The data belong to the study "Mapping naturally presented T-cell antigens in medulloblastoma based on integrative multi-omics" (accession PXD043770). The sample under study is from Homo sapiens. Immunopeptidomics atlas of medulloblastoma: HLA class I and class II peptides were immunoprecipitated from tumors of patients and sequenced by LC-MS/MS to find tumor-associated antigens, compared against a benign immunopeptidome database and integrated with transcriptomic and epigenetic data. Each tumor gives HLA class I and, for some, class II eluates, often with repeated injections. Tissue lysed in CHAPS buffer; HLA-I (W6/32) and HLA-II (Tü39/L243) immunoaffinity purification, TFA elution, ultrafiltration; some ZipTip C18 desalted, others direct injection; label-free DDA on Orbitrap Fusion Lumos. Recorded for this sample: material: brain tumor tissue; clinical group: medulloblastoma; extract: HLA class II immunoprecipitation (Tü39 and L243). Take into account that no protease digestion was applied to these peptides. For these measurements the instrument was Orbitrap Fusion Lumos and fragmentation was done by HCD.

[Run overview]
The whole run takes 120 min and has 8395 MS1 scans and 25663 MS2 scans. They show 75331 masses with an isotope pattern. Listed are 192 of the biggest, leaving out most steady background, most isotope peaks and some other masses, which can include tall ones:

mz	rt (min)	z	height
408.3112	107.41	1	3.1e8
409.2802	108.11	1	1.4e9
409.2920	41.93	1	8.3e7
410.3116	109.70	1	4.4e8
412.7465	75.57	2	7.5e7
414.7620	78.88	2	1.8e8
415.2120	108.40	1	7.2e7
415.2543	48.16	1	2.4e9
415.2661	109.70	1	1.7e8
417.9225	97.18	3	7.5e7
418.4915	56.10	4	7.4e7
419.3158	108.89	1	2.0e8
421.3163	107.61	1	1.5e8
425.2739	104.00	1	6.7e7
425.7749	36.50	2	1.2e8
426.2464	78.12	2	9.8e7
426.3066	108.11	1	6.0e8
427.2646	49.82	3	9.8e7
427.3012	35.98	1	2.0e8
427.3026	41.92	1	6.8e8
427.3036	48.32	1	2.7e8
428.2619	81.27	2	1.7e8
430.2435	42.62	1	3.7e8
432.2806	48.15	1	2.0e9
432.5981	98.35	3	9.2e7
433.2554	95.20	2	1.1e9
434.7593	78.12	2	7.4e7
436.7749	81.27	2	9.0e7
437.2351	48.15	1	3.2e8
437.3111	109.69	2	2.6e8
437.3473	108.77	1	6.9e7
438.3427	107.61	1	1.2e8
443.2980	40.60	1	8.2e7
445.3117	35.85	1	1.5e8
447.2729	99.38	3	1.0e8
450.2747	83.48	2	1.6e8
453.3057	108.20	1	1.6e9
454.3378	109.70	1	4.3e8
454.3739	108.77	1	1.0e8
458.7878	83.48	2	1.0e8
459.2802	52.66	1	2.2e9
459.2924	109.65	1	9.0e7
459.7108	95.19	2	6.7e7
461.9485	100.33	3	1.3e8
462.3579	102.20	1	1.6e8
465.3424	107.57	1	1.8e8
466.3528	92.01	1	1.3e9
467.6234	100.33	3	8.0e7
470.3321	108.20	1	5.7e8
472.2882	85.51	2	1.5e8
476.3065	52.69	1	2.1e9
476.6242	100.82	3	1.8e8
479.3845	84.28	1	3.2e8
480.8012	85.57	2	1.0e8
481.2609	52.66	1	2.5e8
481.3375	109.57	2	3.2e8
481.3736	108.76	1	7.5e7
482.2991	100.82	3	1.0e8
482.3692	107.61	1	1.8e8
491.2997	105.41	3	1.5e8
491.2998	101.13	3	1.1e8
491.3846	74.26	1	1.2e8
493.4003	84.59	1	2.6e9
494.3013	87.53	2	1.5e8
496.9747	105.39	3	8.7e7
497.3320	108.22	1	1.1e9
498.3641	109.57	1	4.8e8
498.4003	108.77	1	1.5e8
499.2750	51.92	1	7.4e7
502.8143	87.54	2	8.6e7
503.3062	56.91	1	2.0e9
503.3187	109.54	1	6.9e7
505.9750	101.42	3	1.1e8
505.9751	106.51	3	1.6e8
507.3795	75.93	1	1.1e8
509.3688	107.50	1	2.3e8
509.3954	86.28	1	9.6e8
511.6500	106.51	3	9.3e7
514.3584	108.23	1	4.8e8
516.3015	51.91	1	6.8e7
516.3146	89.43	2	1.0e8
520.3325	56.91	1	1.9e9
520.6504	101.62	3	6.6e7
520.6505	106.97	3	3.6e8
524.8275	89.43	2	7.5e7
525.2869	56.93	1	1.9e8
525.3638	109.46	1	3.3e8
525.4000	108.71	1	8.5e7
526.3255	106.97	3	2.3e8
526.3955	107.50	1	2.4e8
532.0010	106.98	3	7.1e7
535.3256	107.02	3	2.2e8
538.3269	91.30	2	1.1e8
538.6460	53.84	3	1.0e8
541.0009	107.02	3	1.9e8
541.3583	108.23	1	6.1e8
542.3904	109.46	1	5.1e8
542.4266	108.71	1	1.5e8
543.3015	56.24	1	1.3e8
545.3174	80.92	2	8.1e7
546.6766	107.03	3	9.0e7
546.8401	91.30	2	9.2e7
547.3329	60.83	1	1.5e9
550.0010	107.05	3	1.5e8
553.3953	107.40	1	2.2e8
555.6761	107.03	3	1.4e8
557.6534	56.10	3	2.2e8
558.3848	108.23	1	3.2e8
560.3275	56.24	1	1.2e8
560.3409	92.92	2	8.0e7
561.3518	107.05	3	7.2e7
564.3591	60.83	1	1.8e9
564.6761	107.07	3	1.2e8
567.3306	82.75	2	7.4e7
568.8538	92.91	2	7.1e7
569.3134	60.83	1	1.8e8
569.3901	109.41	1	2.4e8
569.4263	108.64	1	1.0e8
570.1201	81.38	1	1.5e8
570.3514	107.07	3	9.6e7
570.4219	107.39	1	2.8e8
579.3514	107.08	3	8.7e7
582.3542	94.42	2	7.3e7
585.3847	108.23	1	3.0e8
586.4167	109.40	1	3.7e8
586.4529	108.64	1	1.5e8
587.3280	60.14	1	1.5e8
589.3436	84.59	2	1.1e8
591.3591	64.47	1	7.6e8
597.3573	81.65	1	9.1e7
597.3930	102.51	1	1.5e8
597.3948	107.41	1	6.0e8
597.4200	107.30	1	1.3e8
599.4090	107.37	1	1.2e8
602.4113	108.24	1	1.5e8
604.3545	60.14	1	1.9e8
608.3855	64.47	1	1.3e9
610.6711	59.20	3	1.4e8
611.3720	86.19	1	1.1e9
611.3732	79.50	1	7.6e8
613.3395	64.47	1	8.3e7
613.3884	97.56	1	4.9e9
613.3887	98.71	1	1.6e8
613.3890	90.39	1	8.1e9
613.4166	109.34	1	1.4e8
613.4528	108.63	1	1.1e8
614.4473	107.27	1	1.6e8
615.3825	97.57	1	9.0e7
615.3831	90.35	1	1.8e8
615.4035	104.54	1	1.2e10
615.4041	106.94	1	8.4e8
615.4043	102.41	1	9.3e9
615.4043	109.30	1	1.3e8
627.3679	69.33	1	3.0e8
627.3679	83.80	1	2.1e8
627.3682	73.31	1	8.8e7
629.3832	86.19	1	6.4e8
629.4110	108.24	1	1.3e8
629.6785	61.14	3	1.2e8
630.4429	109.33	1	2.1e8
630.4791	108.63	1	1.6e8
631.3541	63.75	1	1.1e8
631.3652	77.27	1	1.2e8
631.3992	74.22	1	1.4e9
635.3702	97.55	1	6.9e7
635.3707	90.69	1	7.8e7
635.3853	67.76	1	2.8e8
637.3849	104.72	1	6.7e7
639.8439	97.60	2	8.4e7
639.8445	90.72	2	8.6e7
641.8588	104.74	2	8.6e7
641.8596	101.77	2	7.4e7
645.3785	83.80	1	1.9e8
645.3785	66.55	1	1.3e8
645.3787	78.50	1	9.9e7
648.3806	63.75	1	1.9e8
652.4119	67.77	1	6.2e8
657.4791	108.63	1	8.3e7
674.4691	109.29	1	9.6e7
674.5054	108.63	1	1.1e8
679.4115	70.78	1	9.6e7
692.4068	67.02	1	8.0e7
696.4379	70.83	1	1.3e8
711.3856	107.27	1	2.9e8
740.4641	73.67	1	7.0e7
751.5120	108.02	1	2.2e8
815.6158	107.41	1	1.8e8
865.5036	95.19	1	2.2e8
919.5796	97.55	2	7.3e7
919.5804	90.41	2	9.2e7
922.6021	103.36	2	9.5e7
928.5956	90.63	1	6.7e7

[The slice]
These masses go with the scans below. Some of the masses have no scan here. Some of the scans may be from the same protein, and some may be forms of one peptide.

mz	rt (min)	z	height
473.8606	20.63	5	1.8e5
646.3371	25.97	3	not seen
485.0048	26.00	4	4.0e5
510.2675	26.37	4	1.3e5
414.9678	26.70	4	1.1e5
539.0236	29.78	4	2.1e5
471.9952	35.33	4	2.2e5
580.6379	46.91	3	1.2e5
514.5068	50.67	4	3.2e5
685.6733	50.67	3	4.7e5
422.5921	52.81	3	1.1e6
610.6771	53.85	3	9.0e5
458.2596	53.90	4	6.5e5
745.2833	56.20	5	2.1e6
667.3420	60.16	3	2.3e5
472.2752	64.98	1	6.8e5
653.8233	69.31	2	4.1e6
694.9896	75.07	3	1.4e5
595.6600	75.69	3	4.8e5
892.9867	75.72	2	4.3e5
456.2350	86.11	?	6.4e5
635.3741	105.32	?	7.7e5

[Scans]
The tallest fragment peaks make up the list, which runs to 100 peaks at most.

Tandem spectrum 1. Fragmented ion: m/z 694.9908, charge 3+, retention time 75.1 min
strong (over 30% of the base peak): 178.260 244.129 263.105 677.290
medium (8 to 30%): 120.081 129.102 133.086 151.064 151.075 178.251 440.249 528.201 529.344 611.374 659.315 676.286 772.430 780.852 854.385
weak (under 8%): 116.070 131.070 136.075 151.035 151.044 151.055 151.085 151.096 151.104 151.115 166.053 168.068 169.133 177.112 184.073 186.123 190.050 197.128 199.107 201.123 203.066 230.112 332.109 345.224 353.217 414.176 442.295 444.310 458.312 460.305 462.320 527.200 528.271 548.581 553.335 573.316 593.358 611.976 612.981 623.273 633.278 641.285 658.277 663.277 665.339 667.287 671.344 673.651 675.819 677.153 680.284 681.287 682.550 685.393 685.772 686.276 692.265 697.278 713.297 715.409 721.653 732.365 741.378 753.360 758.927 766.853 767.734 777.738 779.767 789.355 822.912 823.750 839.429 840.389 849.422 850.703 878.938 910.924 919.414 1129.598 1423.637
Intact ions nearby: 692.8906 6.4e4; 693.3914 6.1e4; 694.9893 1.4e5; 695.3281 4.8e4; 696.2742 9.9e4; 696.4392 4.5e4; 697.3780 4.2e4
Ranked matches: not identified

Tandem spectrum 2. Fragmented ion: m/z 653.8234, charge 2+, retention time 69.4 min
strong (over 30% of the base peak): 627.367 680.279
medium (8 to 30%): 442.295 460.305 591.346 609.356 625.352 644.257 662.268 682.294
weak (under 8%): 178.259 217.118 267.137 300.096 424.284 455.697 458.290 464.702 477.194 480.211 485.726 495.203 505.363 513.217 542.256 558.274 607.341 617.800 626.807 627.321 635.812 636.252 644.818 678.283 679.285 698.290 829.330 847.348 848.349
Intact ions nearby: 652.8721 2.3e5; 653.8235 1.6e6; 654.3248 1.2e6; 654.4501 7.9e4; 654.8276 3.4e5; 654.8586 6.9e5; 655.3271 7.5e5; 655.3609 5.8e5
Ranked matches: unassigned

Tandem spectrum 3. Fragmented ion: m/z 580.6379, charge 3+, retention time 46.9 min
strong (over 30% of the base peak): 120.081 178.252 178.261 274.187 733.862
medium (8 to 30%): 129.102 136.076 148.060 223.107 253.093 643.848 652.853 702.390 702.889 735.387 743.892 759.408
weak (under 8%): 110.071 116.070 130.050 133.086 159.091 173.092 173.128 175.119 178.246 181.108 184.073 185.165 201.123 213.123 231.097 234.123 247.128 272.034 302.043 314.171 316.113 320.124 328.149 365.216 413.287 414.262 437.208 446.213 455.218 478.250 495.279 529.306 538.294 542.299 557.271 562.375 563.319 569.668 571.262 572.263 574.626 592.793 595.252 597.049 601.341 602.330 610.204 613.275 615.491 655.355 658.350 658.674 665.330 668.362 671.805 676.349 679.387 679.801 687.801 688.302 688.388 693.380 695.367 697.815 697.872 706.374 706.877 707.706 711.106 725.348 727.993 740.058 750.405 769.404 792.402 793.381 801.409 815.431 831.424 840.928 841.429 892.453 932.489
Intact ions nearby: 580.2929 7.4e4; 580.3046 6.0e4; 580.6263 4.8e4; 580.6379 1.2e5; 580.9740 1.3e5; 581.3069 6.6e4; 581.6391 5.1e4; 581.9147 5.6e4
Ranked matches: {"RPRGFAYVQFEDVR": "99%"}
Source protein: Serine/arginine-rich splicing factor 10 (SRSF10, O75494) (or a close relative)
Peak annotations: 733.86 = b12(2+) | 274.19 = y2 | 120.08 = Imm-F | 136.08 = Imm-Y | 725.35 = b12-NH3(2+) | 665.33 = y5 | 538.29 = b9(2+) | 793.38 = y6 | 668.36 = b6-NH3 | 175.12 = y1 | 792.40 = y13(2+) | 676.35 = b11(2+) | 831.42 = b7-NH3 | 892.45 = y7

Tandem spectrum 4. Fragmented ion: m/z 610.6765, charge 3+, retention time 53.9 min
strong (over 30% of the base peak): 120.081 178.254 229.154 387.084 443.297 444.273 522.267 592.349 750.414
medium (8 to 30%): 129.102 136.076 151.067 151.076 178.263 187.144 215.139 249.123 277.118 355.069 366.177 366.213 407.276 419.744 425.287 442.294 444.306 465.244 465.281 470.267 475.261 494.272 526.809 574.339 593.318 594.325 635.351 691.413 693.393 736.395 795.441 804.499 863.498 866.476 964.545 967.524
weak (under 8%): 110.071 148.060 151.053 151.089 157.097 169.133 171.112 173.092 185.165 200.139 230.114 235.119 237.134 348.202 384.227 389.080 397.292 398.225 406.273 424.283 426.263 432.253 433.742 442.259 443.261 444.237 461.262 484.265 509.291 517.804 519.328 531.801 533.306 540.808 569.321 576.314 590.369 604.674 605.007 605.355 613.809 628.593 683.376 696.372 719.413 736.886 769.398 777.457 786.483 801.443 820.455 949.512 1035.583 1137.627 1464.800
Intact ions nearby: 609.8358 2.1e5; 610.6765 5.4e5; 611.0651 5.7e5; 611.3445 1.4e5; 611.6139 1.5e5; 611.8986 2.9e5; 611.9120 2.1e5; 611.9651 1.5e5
Ranked matches: {"FEKKYVATLGVEVHPL": "99%"}
Source protein: GTP-binding nuclear protein Ran (RAN, P62826)
Peak annotations: 750.41 = y7 | 229.15 = y2 | 120.08 = Imm-F | 249.12 = a2 | 594.33 = y5 | 129.10 = internal GV-CO | 863.50 = y8 | 366.21 = y3 | 967.52 = b8 | 277.12 = b2 | 866.48 = b7 | 693.39 = y6 | 187.14 = internal TL-CO | 366.18 = internal EVH | 964.55 = y9 | 136.08 = Imm-Y | 795.44 = b6 | 465.28 = y4 | 475.26 = b8-H2O(2+) | 215.14 = internal TL | 465.24 = internal VEVH | 540.81 = b9(2+) | 110.07 = Imm-H | 484.27 = b8(2+) | 531.80 = b9-H2O(2+) | 696.37 = b5 | 801.44 = b14(2+) | 777.46 = y14(2+) | 605.01 = p-NH3(3+) | 949.51 = b8-H2O | 171.11 = internal VA | 237.13 = internal VH | 1035.58 = y10 | 173.09 = internal AT | 348.20 = y3-H2O | 683.38 = b12(2+) | 604.67 = p-H2O(3+) | 576.31 = y5-H2O | 398.23 = b6(2+) | 1137.63 = b10 | 509.29 = y10-H2O(2+) | 533.31 = b4 | 432.25 = y8(2+) | 569.32 = b10(2+) | 235.12 = internal HP | 433.74 = b7(2+) | 1464.80 = b13 | 157.10 = internal GV | 519.33 = internal KKYV

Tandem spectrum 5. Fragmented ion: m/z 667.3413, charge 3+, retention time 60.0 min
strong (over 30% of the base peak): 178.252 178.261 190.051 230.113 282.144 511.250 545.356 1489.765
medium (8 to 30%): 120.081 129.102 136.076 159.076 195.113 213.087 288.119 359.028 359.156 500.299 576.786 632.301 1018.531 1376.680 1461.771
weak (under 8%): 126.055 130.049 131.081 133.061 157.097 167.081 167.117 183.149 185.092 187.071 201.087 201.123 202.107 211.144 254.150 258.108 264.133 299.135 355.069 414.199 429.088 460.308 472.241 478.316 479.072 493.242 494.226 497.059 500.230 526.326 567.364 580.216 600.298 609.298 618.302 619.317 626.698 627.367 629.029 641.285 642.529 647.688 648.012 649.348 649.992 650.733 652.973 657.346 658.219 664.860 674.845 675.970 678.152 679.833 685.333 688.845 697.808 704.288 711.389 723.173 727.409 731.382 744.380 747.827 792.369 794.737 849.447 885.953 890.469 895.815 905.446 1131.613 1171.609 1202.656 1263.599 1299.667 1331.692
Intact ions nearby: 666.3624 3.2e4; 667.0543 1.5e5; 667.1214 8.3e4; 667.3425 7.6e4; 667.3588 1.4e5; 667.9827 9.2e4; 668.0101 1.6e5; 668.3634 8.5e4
Ranked matches: {"TGEALQYTRDQLLPPSPN": "99%"}
Source protein: Collagen alpha-1(VI) chain (COL6A1, P12109)
Peak annotations: 230.11 = y2 | 1489.77 = b13 | 282.14 = internal PPS | 511.25 = y5 | 632.30 = b11(2+) | 136.08 = Imm-Y | 1461.77 = a13 | 1376.68 = b12 | 213.09 = y2-NH3 | 359.16 = b4 | 288.12 = b3 | 159.08 = b2 | 493.24 = y5-H2O | 264.13 = internal PPS-H2O | 688.85 = b12(2+) | 494.23 = y5-NH3 | 299.14 = y3-H2O | 414.20 = y4 | 133.06 = y1 | 1263.60 = b11 | 600.30 = b6 | 258.11 = internal GEA | 472.24 = b5 | 679.83 = b12-H2O(2+) | 885.95 = b16(2+) | 131.08 = a2

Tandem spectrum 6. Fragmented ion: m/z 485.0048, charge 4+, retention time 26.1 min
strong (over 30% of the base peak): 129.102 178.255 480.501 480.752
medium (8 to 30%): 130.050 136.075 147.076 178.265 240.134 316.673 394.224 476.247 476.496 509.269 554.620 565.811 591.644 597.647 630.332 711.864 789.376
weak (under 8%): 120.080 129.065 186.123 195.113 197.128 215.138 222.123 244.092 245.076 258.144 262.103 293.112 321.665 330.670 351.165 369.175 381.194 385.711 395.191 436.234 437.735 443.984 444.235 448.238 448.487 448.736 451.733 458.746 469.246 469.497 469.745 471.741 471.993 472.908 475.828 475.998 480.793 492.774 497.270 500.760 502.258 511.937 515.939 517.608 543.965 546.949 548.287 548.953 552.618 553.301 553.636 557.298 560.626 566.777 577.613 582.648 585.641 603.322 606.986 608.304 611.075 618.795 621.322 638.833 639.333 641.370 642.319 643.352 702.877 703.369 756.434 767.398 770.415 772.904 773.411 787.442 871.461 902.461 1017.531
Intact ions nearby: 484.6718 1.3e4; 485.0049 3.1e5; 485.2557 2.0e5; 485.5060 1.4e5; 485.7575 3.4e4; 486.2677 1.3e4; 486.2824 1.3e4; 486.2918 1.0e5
Ranked matches: {"EKEKYEITEQRKIDQ": "99%"}
Source protein: Large ribosomal subunit protein eL6 (RPL6, Q02878)
Peak annotations: 480.75 = p-NH3(4+) | 480.50 = p-H2O(4+) | 565.81 = y9(2+) | 509.27 = y8(2+) | 147.08 = y1 | 240.13 = b2-H2O | 630.33 = y10(2+) | 136.08 = Imm-Y | 597.65 = b14(3+) | 394.22 = y6(2+) | 130.05 = y1-NH3 | 711.86 = y11(2+) | 789.38 = b6-H2O | 262.10 = y2 | 603.32 = y14(3+) | 395.19 = b6-H2O(2+) | 560.63 = y13(3+) | 330.67 = b5-H2O(2+) | 621.32 = y10-H2O(2+) | 369.18 = b3-H2O | 497.27 = b4-H2O | 557.30 = y9-NH3(2+) | 517.61 = y12(3+) | 502.26 = b8-H2O(2+) | 770.42 = y6-NH3 | 767.40 = y12-NH3(2+) | 215.14 = internal IT | 451.73 = b7-H2O(2+) | 566.78 = b9-H2O(2+) | 293.11 = internal YE | 773.41 = b12-H2O(2+) isotope | 385.71 = y6-NH3(2+) | 197.13 = internal IT-H2O | 641.37 = y5-H2O | 500.76 = y8-NH3(2+) | 245.08 = y2-NH3 | 772.90 = b12-H2O(2+) | 902.46 = b7-H2O | 129.07 = y1-H2O | 258.14 = b2 | 244.09 = y2-H2O | 1017.53 = y8 | 458.75 = y7(2+) | 787.44 = y6

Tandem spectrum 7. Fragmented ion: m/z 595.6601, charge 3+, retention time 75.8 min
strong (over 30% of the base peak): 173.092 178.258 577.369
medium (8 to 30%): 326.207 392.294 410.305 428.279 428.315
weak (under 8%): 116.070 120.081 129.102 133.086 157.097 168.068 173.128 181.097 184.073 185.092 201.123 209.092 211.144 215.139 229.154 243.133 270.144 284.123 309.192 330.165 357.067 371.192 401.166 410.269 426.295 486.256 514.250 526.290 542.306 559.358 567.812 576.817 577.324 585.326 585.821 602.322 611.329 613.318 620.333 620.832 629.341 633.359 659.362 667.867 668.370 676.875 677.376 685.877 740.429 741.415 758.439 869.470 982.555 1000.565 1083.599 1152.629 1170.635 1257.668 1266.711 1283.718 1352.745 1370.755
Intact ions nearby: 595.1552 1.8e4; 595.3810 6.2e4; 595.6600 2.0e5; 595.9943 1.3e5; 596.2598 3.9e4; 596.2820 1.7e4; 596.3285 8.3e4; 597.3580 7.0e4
Ranked matches: {"SPSEIVKQITSISIEPG": "99%"}
Source protein: Small ribosomal subunit protein uS10 (RPS20, P60866)
Peak annotations: 173.09 = y2 | 613.32 = b6 | 677.38 = b13-H2O(2+) isotope | 514.25 = b5 | 173.13 = internal SI-CO | 676.88 = b13-H2O(2+) | 577.32 = b11-H2O(2+) isotope | 1170.64 = b11 | 1352.75 = b13-H2O | 201.12 = internal SI | 401.17 = b4 | 982.56 = b9 | 576.82 = b11-H2O(2+) | 1083.60 = b10 | 585.82 = b11(2+) | 685.88 = b13(2+) | 633.36 = b12-H2O(2+) | 157.10 = a2 | 330.17 = internal SEI | 869.47 = b8 | 526.29 = internal PSEIV | 284.12 = y3-H2O | 185.09 = b2 | 1152.63 = b11-H2O | 1370.76 = b13 | 542.31 = b10(2+) | 486.26 = a5 | 741.42 = b7 | 243.13 = internal EI | 1283.72 = b12 | 585.33 = a6 | 215.14 = internal IT

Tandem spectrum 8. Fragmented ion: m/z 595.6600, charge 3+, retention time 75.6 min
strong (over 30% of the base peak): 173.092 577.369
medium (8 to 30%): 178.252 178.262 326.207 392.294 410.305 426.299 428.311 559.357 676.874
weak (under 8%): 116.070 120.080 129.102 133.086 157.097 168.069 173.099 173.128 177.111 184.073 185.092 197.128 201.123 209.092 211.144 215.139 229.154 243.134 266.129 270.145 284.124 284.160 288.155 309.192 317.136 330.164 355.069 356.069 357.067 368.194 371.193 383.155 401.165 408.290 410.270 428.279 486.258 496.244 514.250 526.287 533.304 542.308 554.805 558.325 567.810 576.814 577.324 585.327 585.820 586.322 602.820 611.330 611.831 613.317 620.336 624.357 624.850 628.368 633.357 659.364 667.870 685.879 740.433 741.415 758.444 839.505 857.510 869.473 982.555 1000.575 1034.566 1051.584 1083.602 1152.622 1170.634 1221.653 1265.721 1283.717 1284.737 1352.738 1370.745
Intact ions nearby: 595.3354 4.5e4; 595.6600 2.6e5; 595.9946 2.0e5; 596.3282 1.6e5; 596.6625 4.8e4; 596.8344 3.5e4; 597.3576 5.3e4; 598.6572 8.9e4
Same precursor as scan 7 and at about the same time. Recurring here: scan 7's b10, b10(2+), b11, b11(2+), b12, b13, b13(2+) and y2.
Ranked matches: {"SPSEIVKQITSISIEPG": "99%"}
Source protein: Small ribosomal subunit protein uS10 (RPS20, P60866)
Peak annotations: 173.09 = y2 | 676.87 = b13-H2O(2+) | 613.32 = b6 | 514.25 = b5 | 982.56 = b9 | 173.13 = internal SI-CO | 1352.74 = b13-H2O | 401.17 = b4 | 201.12 = internal SI | 270.15 = internal SIS-H2O | 685.88 = b13(2+) | 1170.63 = b11 | 1152.62 = b11-H2O | 1083.60 = b10 | 576.81 = b11-H2O(2+) | 869.47 = b8 | 185.09 = b2 | 633.36 = b12-H2O(2+) | 330.16 = internal SEI | 1370.75 = b13 | 1283.72 = b12 | 157.10 = a2 | 585.82 = b11(2+) | 741.42 = b7 | 284.12 = y3-H2O | 526.29 = internal PSEIV | 383.16 = b4-H2O | 486.26 = a5 | 542.31 = b10(2+) | 215.14 = internal IT | 243.13 = internal EI | 533.30 = b10-H2O(2+) | 585.33 = a6 | 496.24 = b5-H2O | 288.16 = internal SIS | 197.13 = internal IT-H2O

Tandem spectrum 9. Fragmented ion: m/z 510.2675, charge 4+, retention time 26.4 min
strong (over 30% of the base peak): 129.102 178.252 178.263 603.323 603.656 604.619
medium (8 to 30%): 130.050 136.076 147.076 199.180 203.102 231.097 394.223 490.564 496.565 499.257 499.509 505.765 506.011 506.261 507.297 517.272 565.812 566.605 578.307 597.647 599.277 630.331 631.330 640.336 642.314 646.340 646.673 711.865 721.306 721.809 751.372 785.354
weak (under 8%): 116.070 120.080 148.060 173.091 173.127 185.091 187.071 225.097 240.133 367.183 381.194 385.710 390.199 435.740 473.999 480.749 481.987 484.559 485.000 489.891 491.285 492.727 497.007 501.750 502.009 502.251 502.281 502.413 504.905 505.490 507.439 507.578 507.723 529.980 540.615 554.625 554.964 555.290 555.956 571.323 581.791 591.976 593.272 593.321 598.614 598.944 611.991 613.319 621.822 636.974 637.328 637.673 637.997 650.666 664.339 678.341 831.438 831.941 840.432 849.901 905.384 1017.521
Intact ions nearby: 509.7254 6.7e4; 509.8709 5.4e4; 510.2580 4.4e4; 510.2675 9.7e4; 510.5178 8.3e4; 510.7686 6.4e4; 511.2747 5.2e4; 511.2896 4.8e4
Compared with scan 6, the neutral mass is about 101.05 Da heavier. The peaks in common include that scan's y1, y6(2+), y8, y9(2+), y10(2+), y11(2+) and y14(3+). Shifted by that mass, divided by the ion's charge: that scan's b14(3+) to 631.33 (b15(3+) here).
Ranked matches: {"TEKEKYEITEQRKIDQ": "99%"}
Source protein: Large ribosomal subunit protein eL6 (RPL6, Q02878)
Peak annotations: 603.66 = y14(3+) isotope | 603.32 = y14(3+) | 631.33 = b15(3+) | 506.26 = p-NH3(4+) isotope | 506.01 = p-NH3(4+) | 203.10 = a2 | 630.33 = y10(2+) | 565.81 = y9(2+) | 147.08 = y1 | 231.10 = b2 | 394.22 = y6(2+) | 646.67 = y15(3+) isotope | 130.05 = y1-NH3 | 505.77 = p-H2O(4+) | 646.34 = y15(3+) | 711.87 = y11(2+) | 136.08 = Imm-Y | 555.29 = b13(3+) | 840.43 = y13(2+) | 502.25 = b8-H2O(2+) | 390.20 = b6(2+) | 385.71 = y6-NH3(2+) | 621.82 = y10-NH3(2+) | 381.19 = b6-H2O(2+) | 1017.52 = y8

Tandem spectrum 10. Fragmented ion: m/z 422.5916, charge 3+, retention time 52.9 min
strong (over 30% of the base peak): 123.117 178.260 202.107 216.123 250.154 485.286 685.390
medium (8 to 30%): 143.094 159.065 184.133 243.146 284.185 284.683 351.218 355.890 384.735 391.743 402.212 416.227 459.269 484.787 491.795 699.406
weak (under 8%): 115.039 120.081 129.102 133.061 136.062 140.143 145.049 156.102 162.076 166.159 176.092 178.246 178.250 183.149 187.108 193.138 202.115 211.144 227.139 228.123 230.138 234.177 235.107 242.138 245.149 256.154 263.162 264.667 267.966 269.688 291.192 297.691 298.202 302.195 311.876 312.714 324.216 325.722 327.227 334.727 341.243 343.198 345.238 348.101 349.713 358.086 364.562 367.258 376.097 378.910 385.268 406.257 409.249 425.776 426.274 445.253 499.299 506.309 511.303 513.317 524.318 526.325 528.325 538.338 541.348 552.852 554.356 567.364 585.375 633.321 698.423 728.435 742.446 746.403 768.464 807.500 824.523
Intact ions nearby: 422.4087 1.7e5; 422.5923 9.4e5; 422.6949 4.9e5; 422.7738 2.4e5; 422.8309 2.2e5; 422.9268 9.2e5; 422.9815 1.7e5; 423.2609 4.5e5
Ranked matches: not identified

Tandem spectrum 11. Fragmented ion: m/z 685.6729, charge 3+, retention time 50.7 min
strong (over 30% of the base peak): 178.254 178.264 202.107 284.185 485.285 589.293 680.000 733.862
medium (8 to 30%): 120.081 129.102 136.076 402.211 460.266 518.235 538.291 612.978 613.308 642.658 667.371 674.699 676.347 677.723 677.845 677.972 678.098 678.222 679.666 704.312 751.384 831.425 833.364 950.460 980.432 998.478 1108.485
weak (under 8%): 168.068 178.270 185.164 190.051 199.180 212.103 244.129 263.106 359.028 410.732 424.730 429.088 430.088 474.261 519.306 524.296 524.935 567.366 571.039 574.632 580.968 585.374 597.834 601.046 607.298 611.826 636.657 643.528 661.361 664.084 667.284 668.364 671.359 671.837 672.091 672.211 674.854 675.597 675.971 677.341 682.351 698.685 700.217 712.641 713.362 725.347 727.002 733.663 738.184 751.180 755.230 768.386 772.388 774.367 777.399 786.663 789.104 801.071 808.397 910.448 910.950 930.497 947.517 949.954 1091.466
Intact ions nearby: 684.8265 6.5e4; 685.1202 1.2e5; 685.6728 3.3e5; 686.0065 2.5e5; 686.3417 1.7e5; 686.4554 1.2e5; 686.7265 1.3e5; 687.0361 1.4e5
Relative to scan 3, this peptide measures about 315.11 Da heavier. Recurring here: scan 3's b9(2+), b11(2+) and b12(2+). Moved by the same mass, divided by the ion's charge: that scan's y2 to 589.29 (y5 here), y5 to 980.43 (y8 here), y6 to 1108.49 (y9 here), y13(2+) to 949.95 (y16(2+) here).
Ranked matches: {"RPRGFAYVQFEDVRDAE": "90%"}
Source protein: Serine/arginine-rich splicing factor 10 (SRSF10, O75494) (or a close relative)
Peak annotations: 733.86 = b12(2+) | 589.29 = y5 | 680.00 = p-NH3(3+) | 136.08 = Imm-Y | 980.43 = y8 | 538.29 = b9(2+) | 667.37 = b6-H2O | 1108.49 = y9 | 676.35 = b11(2+) | 833.36 = y7 | 679.67 = p-H2O(3+) | 120.08 = Imm-F | 704.31 = y6 | 831.43 = b7-NH3 | 910.95 = b15-NH3(2+) isotope | 474.26 = b8(2+) | 668.36 = b6-NH3 | 611.83 = b10(2+) | 424.73 = b7(2+) | 725.35 = b12-NH3(2+) | 1091.47 = y9-NH3 | 910.45 = b15-NH3(2+) | 947.52 = b8 | 949.95 = y16(2+) | 930.50 = b8-NH3

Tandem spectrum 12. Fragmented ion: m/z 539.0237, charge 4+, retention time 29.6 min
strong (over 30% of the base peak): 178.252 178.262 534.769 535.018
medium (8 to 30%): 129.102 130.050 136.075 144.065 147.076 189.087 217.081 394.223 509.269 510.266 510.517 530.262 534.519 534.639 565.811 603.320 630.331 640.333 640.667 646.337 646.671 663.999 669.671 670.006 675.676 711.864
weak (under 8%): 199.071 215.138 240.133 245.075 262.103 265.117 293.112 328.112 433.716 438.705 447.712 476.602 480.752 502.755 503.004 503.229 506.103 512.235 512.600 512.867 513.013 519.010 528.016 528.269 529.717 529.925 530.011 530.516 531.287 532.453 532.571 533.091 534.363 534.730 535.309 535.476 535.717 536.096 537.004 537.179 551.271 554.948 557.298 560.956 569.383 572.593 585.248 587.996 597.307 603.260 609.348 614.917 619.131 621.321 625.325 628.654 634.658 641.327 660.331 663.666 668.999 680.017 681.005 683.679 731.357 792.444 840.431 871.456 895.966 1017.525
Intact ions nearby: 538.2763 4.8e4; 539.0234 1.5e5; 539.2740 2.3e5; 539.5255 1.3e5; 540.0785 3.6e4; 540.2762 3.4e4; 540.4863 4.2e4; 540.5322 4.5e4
Relative to scan 9, the neutral mass is about 115.02 Da heavier. The peaks in common include that scan's y6(2+), y8, y9(2+), y10(2+), y11(2+), y13(2+), y14(3+) and y15(3+). Shifted by that mass, divided by the ion's charge: that scan's b6(2+) to 447.71 (b7(2+) here), b15(3+) to 669.67 (b16(3+) here).
Ranked matches: {"DTEKEKYEITEQRKIDQ": "99%"}
Source protein: Large ribosomal subunit protein eL6 (RPL6, Q02878)
Peak annotations: 534.77 = p-NH3(4+) | 535.02 = p-NH3(4+) isotope | 630.33 = y10(2+) | 670.01 = b16(3+) isotope | 646.67 = y15(3+) isotope | 189.09 = a2 | 565.81 = y9(2+) | 147.08 = y1 | 711.86 = y11(2+) | 646.34 = y15(3+) | 136.08 = Imm-Y | 534.52 = p-H2O(4+) | 669.67 = b16(3+) | 510.52 = y16(4+) isotope | 130.05 = y1-NH3 | 510.27 = y16(4+) | 394.22 = y6(2+) | 509.27 = y8(2+) | 217.08 = b2 | 603.32 = y14(3+) | 731.36 = b6 | 680.02 = y16(3+) | 262.10 = y2 | 199.07 = b2-H2O | 438.71 = b7-H2O(2+) | 557.30 = y9-NH3(2+) | 603.26 = b5 | 840.43 = y13(2+) | 447.71 = b7(2+) | 328.11 = b3-H2O | 512.24 = b8(2+) | 1017.53 = y8 | 621.32 = y10-H2O(2+) | 895.97 = y14-NH3(2+) | 585.25 = b5-H2O | 503.23 = b8-H2O(2+) | 245.08 = y2-NH3

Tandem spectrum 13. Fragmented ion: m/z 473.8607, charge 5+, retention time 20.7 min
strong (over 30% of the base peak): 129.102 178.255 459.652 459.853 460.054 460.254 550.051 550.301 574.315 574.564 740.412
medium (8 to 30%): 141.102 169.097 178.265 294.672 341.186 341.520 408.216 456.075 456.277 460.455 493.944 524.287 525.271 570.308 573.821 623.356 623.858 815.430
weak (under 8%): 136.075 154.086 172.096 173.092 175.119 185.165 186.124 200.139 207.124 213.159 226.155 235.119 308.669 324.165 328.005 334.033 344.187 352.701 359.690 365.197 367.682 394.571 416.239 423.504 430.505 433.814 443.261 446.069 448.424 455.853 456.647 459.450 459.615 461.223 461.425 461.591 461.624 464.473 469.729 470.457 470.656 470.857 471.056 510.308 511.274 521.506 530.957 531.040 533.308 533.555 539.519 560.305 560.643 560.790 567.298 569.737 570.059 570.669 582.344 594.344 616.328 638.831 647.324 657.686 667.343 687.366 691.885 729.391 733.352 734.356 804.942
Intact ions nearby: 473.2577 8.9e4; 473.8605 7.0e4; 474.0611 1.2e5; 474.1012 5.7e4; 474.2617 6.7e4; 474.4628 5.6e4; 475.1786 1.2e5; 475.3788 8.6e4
Ranked matches: {"APARPGHAQPHVVYKRQAPER": "90%"}
Source protein: A disintegrin and metalloproteinase with thrombospondin motifs 7 (ADAMTS7, Q9UKP4)
Peak annotations: 459.85 = y20(5+) isotope | 459.65 = y20(5+) | 460.05 = y20(5+) 2nd isotope | 460.25 = y20(5+) 3rd isotope | 740.41 = y12(2+) | 573.82 = y9(2+) | 623.86 = y10(2+) isotope | 623.36 = y10(2+) | 524.29 = y8(2+) | 493.94 = y12(3+) | 141.10 = a2 | 169.10 = b2 | 470.66 = p-NH3(5+) isotope | 344.19 = b7(2+) | 691.89 = y11(2+) | 175.12 = y1 | 687.37 = b7 | 136.08 = Imm-Y | 560.64 = y14(3+) isotope | 470.86 = p-NH3(5+) 2nd isotope | 461.59 = y11(3+) | 470.46 = p-NH3(5+) | 560.31 = y14(3+) | 560.79 = b11(2+) | 471.06 = p-NH3(5+) 3rd isotope

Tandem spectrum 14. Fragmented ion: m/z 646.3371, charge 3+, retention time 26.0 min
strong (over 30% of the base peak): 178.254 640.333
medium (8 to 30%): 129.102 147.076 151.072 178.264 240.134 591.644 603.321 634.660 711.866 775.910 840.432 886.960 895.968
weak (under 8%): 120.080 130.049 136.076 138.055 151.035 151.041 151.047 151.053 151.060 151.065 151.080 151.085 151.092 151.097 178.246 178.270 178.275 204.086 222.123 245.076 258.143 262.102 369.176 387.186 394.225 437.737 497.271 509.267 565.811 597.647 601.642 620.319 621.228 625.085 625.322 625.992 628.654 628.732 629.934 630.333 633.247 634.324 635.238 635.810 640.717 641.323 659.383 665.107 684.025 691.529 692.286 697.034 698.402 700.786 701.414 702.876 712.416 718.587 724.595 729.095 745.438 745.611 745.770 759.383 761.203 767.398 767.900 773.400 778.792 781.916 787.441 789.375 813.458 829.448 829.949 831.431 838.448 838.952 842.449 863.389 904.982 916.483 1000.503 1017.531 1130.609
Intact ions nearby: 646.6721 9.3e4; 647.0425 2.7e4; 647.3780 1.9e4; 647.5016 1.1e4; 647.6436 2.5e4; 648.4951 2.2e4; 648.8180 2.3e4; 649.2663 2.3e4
Same neutral mass as scan 6, at another charge and at about the same time. The peaks in common include that scan's y6, y6(2+), y8, y8(2+), y9(2+), y10(2+), y11(2+) and y14(3+).
Ranked matches: {"EKEKYEITEQRKIDQ": "99%"}
Source protein: Large ribosomal subunit protein eL6 (RPL6, Q02878)
Peak annotations: 640.33 = p-H2O(3+) | 840.43 = y13(2+) | 240.13 = b2-H2O | 711.87 = y11(2+) | 775.91 = y12(2+) | 895.97 = b14(2+) | 147.08 = y1 | 886.96 = b14-H2O(2+) | 603.32 = y14(3+) | 262.10 = y2 | 829.95 = b13-H2O(2+) isotope | 387.19 = b3 | 394.23 = y6(2+) | 1017.53 = y8 | 630.33 = y10(2+) | 767.90 = y12-NH3(2+) isotope | 136.08 = Imm-Y | 838.95 = b13(2+) isotope | 831.43 = y13-H2O(2+) | 767.40 = y12-NH3(2+) | 130.05 = y1-NH3 | 829.45 = b13-H2O(2+) | 773.40 = b12-NH3(2+) | 565.81 = y9(2+) | 245.08 = y2-NH3 | 838.45 = b13(2+) | 369.18 = b3-H2O | 1000.50 = y8-NH3 | 787.44 = y6 | 916.48 = y7 | 258.14 = b2 | 509.27 = y8(2+) | 1130.61 = y9 | 659.38 = y5 | 497.27 = b4-H2O | 781.92 = b12(2+) | 789.38 = b6-H2O

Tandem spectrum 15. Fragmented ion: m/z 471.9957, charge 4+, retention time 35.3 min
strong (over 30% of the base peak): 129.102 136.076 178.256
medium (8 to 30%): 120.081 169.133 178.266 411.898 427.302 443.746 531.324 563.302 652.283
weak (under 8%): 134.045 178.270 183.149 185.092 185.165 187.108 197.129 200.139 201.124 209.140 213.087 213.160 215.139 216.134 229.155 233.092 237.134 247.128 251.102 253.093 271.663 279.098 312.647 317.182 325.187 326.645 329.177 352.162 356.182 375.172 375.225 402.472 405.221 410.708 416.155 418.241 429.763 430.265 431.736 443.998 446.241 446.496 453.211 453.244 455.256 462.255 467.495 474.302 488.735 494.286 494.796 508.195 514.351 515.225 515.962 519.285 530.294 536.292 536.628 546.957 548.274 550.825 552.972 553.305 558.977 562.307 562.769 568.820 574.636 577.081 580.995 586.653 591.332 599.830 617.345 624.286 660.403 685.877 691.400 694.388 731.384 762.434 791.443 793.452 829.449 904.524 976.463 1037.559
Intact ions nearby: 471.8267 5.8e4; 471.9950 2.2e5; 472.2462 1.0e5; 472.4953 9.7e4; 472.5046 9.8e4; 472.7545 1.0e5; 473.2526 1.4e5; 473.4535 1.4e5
Ranked matches: {"YDHVHPVGAFAKTSKID": "99%"}
Source protein: CYFIP-related Rac1 interactor B (CYRIB, Q9NUQ9)
Peak annotations: 136.08 = Imm-Y | 120.08 = Imm-F | 563.30 = y5 | 411.90 = y12(3+) | 652.28 = b5 | 617.35 = y12(2+) | 488.74 = b9(2+) | 519.29 = y10(2+) | 574.64 = y16(3+) | 416.16 = b3 | 515.23 = b4 | 624.29 = a5 | 536.63 = y15(3+) isotope | 976.46 = b9 | 134.05 = y1 | 462.26 = y4 | 691.40 = y6 | 430.27 = internal TSKI | 536.29 = y15(3+) | 247.13 = y2 | 453.21 = b8(2+) | 251.10 = a2 | 352.16 = internal DHV | 1037.56 = y10 | 568.82 = y11(2+) | 317.18 = internal KTS | 467.50 = p-H2O(4+) | 762.43 = y7 | 279.10 = b2 | 402.47 = y15(4+) | 375.23 = y3 | 325.19 = internal PVGA | 326.65 = b5(2+) | 455.26 = y8(2+) | 685.88 = y13(2+) | 375.17 = b6(2+)
Another precursor seems to contribute: DPEEIRPKEVYLDRK (4+, m/z 472.50): 213.09 = b2 | 418.24 = y3 | 531.32 = y4 | 694.39 = y5 | 793.45 = y6

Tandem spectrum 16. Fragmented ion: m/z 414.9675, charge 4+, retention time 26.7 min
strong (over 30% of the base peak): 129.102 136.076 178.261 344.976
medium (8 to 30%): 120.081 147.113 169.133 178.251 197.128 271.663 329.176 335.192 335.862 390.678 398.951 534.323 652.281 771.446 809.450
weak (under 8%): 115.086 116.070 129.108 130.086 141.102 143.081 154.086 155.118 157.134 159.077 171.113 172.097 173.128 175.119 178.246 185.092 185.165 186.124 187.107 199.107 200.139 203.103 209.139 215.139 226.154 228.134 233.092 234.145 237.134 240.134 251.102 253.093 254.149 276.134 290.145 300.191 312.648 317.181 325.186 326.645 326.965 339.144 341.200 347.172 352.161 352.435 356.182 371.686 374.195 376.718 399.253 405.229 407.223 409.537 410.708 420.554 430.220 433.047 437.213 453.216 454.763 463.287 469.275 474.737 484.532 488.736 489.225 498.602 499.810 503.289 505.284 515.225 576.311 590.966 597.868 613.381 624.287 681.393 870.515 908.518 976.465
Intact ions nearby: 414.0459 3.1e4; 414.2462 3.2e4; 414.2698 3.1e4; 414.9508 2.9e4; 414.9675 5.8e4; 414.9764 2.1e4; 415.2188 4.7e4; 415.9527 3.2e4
Compared with scan 15, this peptide measures about 228.11 Da lighter. Shared peaks include that scan's b4, b5, b5(2+), b8(2+), b9 and b9(2+). Moved by the same mass: that scan's y3 to 147.11 (y1 here), y4 to 234.15 (y2 here), y5 to 335.19 (y3 here), y6 to 463.29 (y4 here), y7 to 534.32 (y5 here).
Ranked matches: {"YDHVHPVGAFAKTSK": "99%"}
Source protein: CYFIP-related Rac1 interactor B (CYRIB, Q9NUQ9)
Peak annotations: 129.10 = y1-H2O | 136.08 = Imm-Y | 120.08 = Imm-F | 809.45 = y8 | 335.86 = y10(3+) | 335.19 = y3 | 652.28 = b5 | 534.32 = y5 | 147.11 = y1 | 503.29 = y10(2+) | 130.09 = y1-NH3 | 488.74 = b9(2+) | 234.15 = y2 | 454.76 = y9(2+) | 410.71 = p-NH3(4+) | 374.20 = internal HVH | 515.23 = b4 | 251.10 = a2 | 352.16 = internal DHV | 405.23 = y8(2+) | 325.19 = internal PVGA | 453.22 = b8(2+) | 463.29 = y4 | 624.29 = a5 | 347.17 = internal GAFA | 276.13 = internal GAF | 317.18 = y3-H2O | 498.60 = y14(3+) | 681.39 = y6 | 976.47 = b9 | 908.52 = y9 | 376.72 = y7(2+) | 341.20 = y6(2+) | 254.15 = internal PVG | 326.65 = b5(2+) | 228.13 = internal VGA

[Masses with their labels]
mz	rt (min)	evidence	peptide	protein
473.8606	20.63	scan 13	APARPGHAQPHVVYKRQAPER	ADAMTS7
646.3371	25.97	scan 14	EKEKYEITEQRKIDQ	RPL6
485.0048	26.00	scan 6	EKEKYEITEQRKIDQ	RPL6
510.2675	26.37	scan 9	TEKEKYEITEQRKIDQ	RPL6
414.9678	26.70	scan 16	YDHVHPVGAFAKTSK	CYRIB
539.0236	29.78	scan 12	DTEKEKYEITEQRKIDQ	RPL6
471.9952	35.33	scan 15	YDHVHPVGAFAKTSKID	CYRIB
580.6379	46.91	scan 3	RPRGFAYVQFEDVR	SRSF10 (or a close relative)
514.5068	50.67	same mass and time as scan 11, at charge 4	RPRGFAYVQFEDVRDAE	SRSF10 (or a close relative)
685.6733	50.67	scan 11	RPRGFAYVQFEDVRDAE	SRSF10 (or a close relative)
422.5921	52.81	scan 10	unknown	-
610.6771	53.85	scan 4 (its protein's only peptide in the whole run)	FEKKYVATLGVEVHPL	RAN (rests on one peptide)
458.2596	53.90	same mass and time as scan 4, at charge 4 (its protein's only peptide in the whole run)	FEKKYVATLGVEVHPL	RAN (rests on one peptide)
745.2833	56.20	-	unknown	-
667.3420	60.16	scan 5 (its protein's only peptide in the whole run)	TGEALQYTRDQLLPPSPN	COL6A1 (rests on one peptide)
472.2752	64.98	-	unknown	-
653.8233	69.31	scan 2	unknown	-
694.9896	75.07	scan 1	unknown	-
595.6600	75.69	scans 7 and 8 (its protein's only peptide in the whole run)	SPSEIVKQITSISIEPG	RPS20 (rests on one peptide)
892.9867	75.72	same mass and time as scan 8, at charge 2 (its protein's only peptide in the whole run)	SPSEIVKQITSISIEPG	RPS20 (rests on one peptide)
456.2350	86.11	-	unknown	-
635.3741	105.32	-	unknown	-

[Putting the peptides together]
- Scans 3 and 11: 2 peptides of Serine/arginine-rich splicing factor 10 (SRSF10, O75494). These scans cover residues 49-65 of its 262 residues. Each could also come from a close relative.
- Scans 6, 9, 12 and 14: 3 peptides of Large ribosomal subunit protein eL6 (RPL6, Q02878). These scans cover residues 234-250 of its 288 residues.
- Scans 15 and 16: 2 peptides of CYFIP-related Rac1 interactor B (CYRIB, Q9NUQ9). These scans cover residues 264-280 of its 324 residues.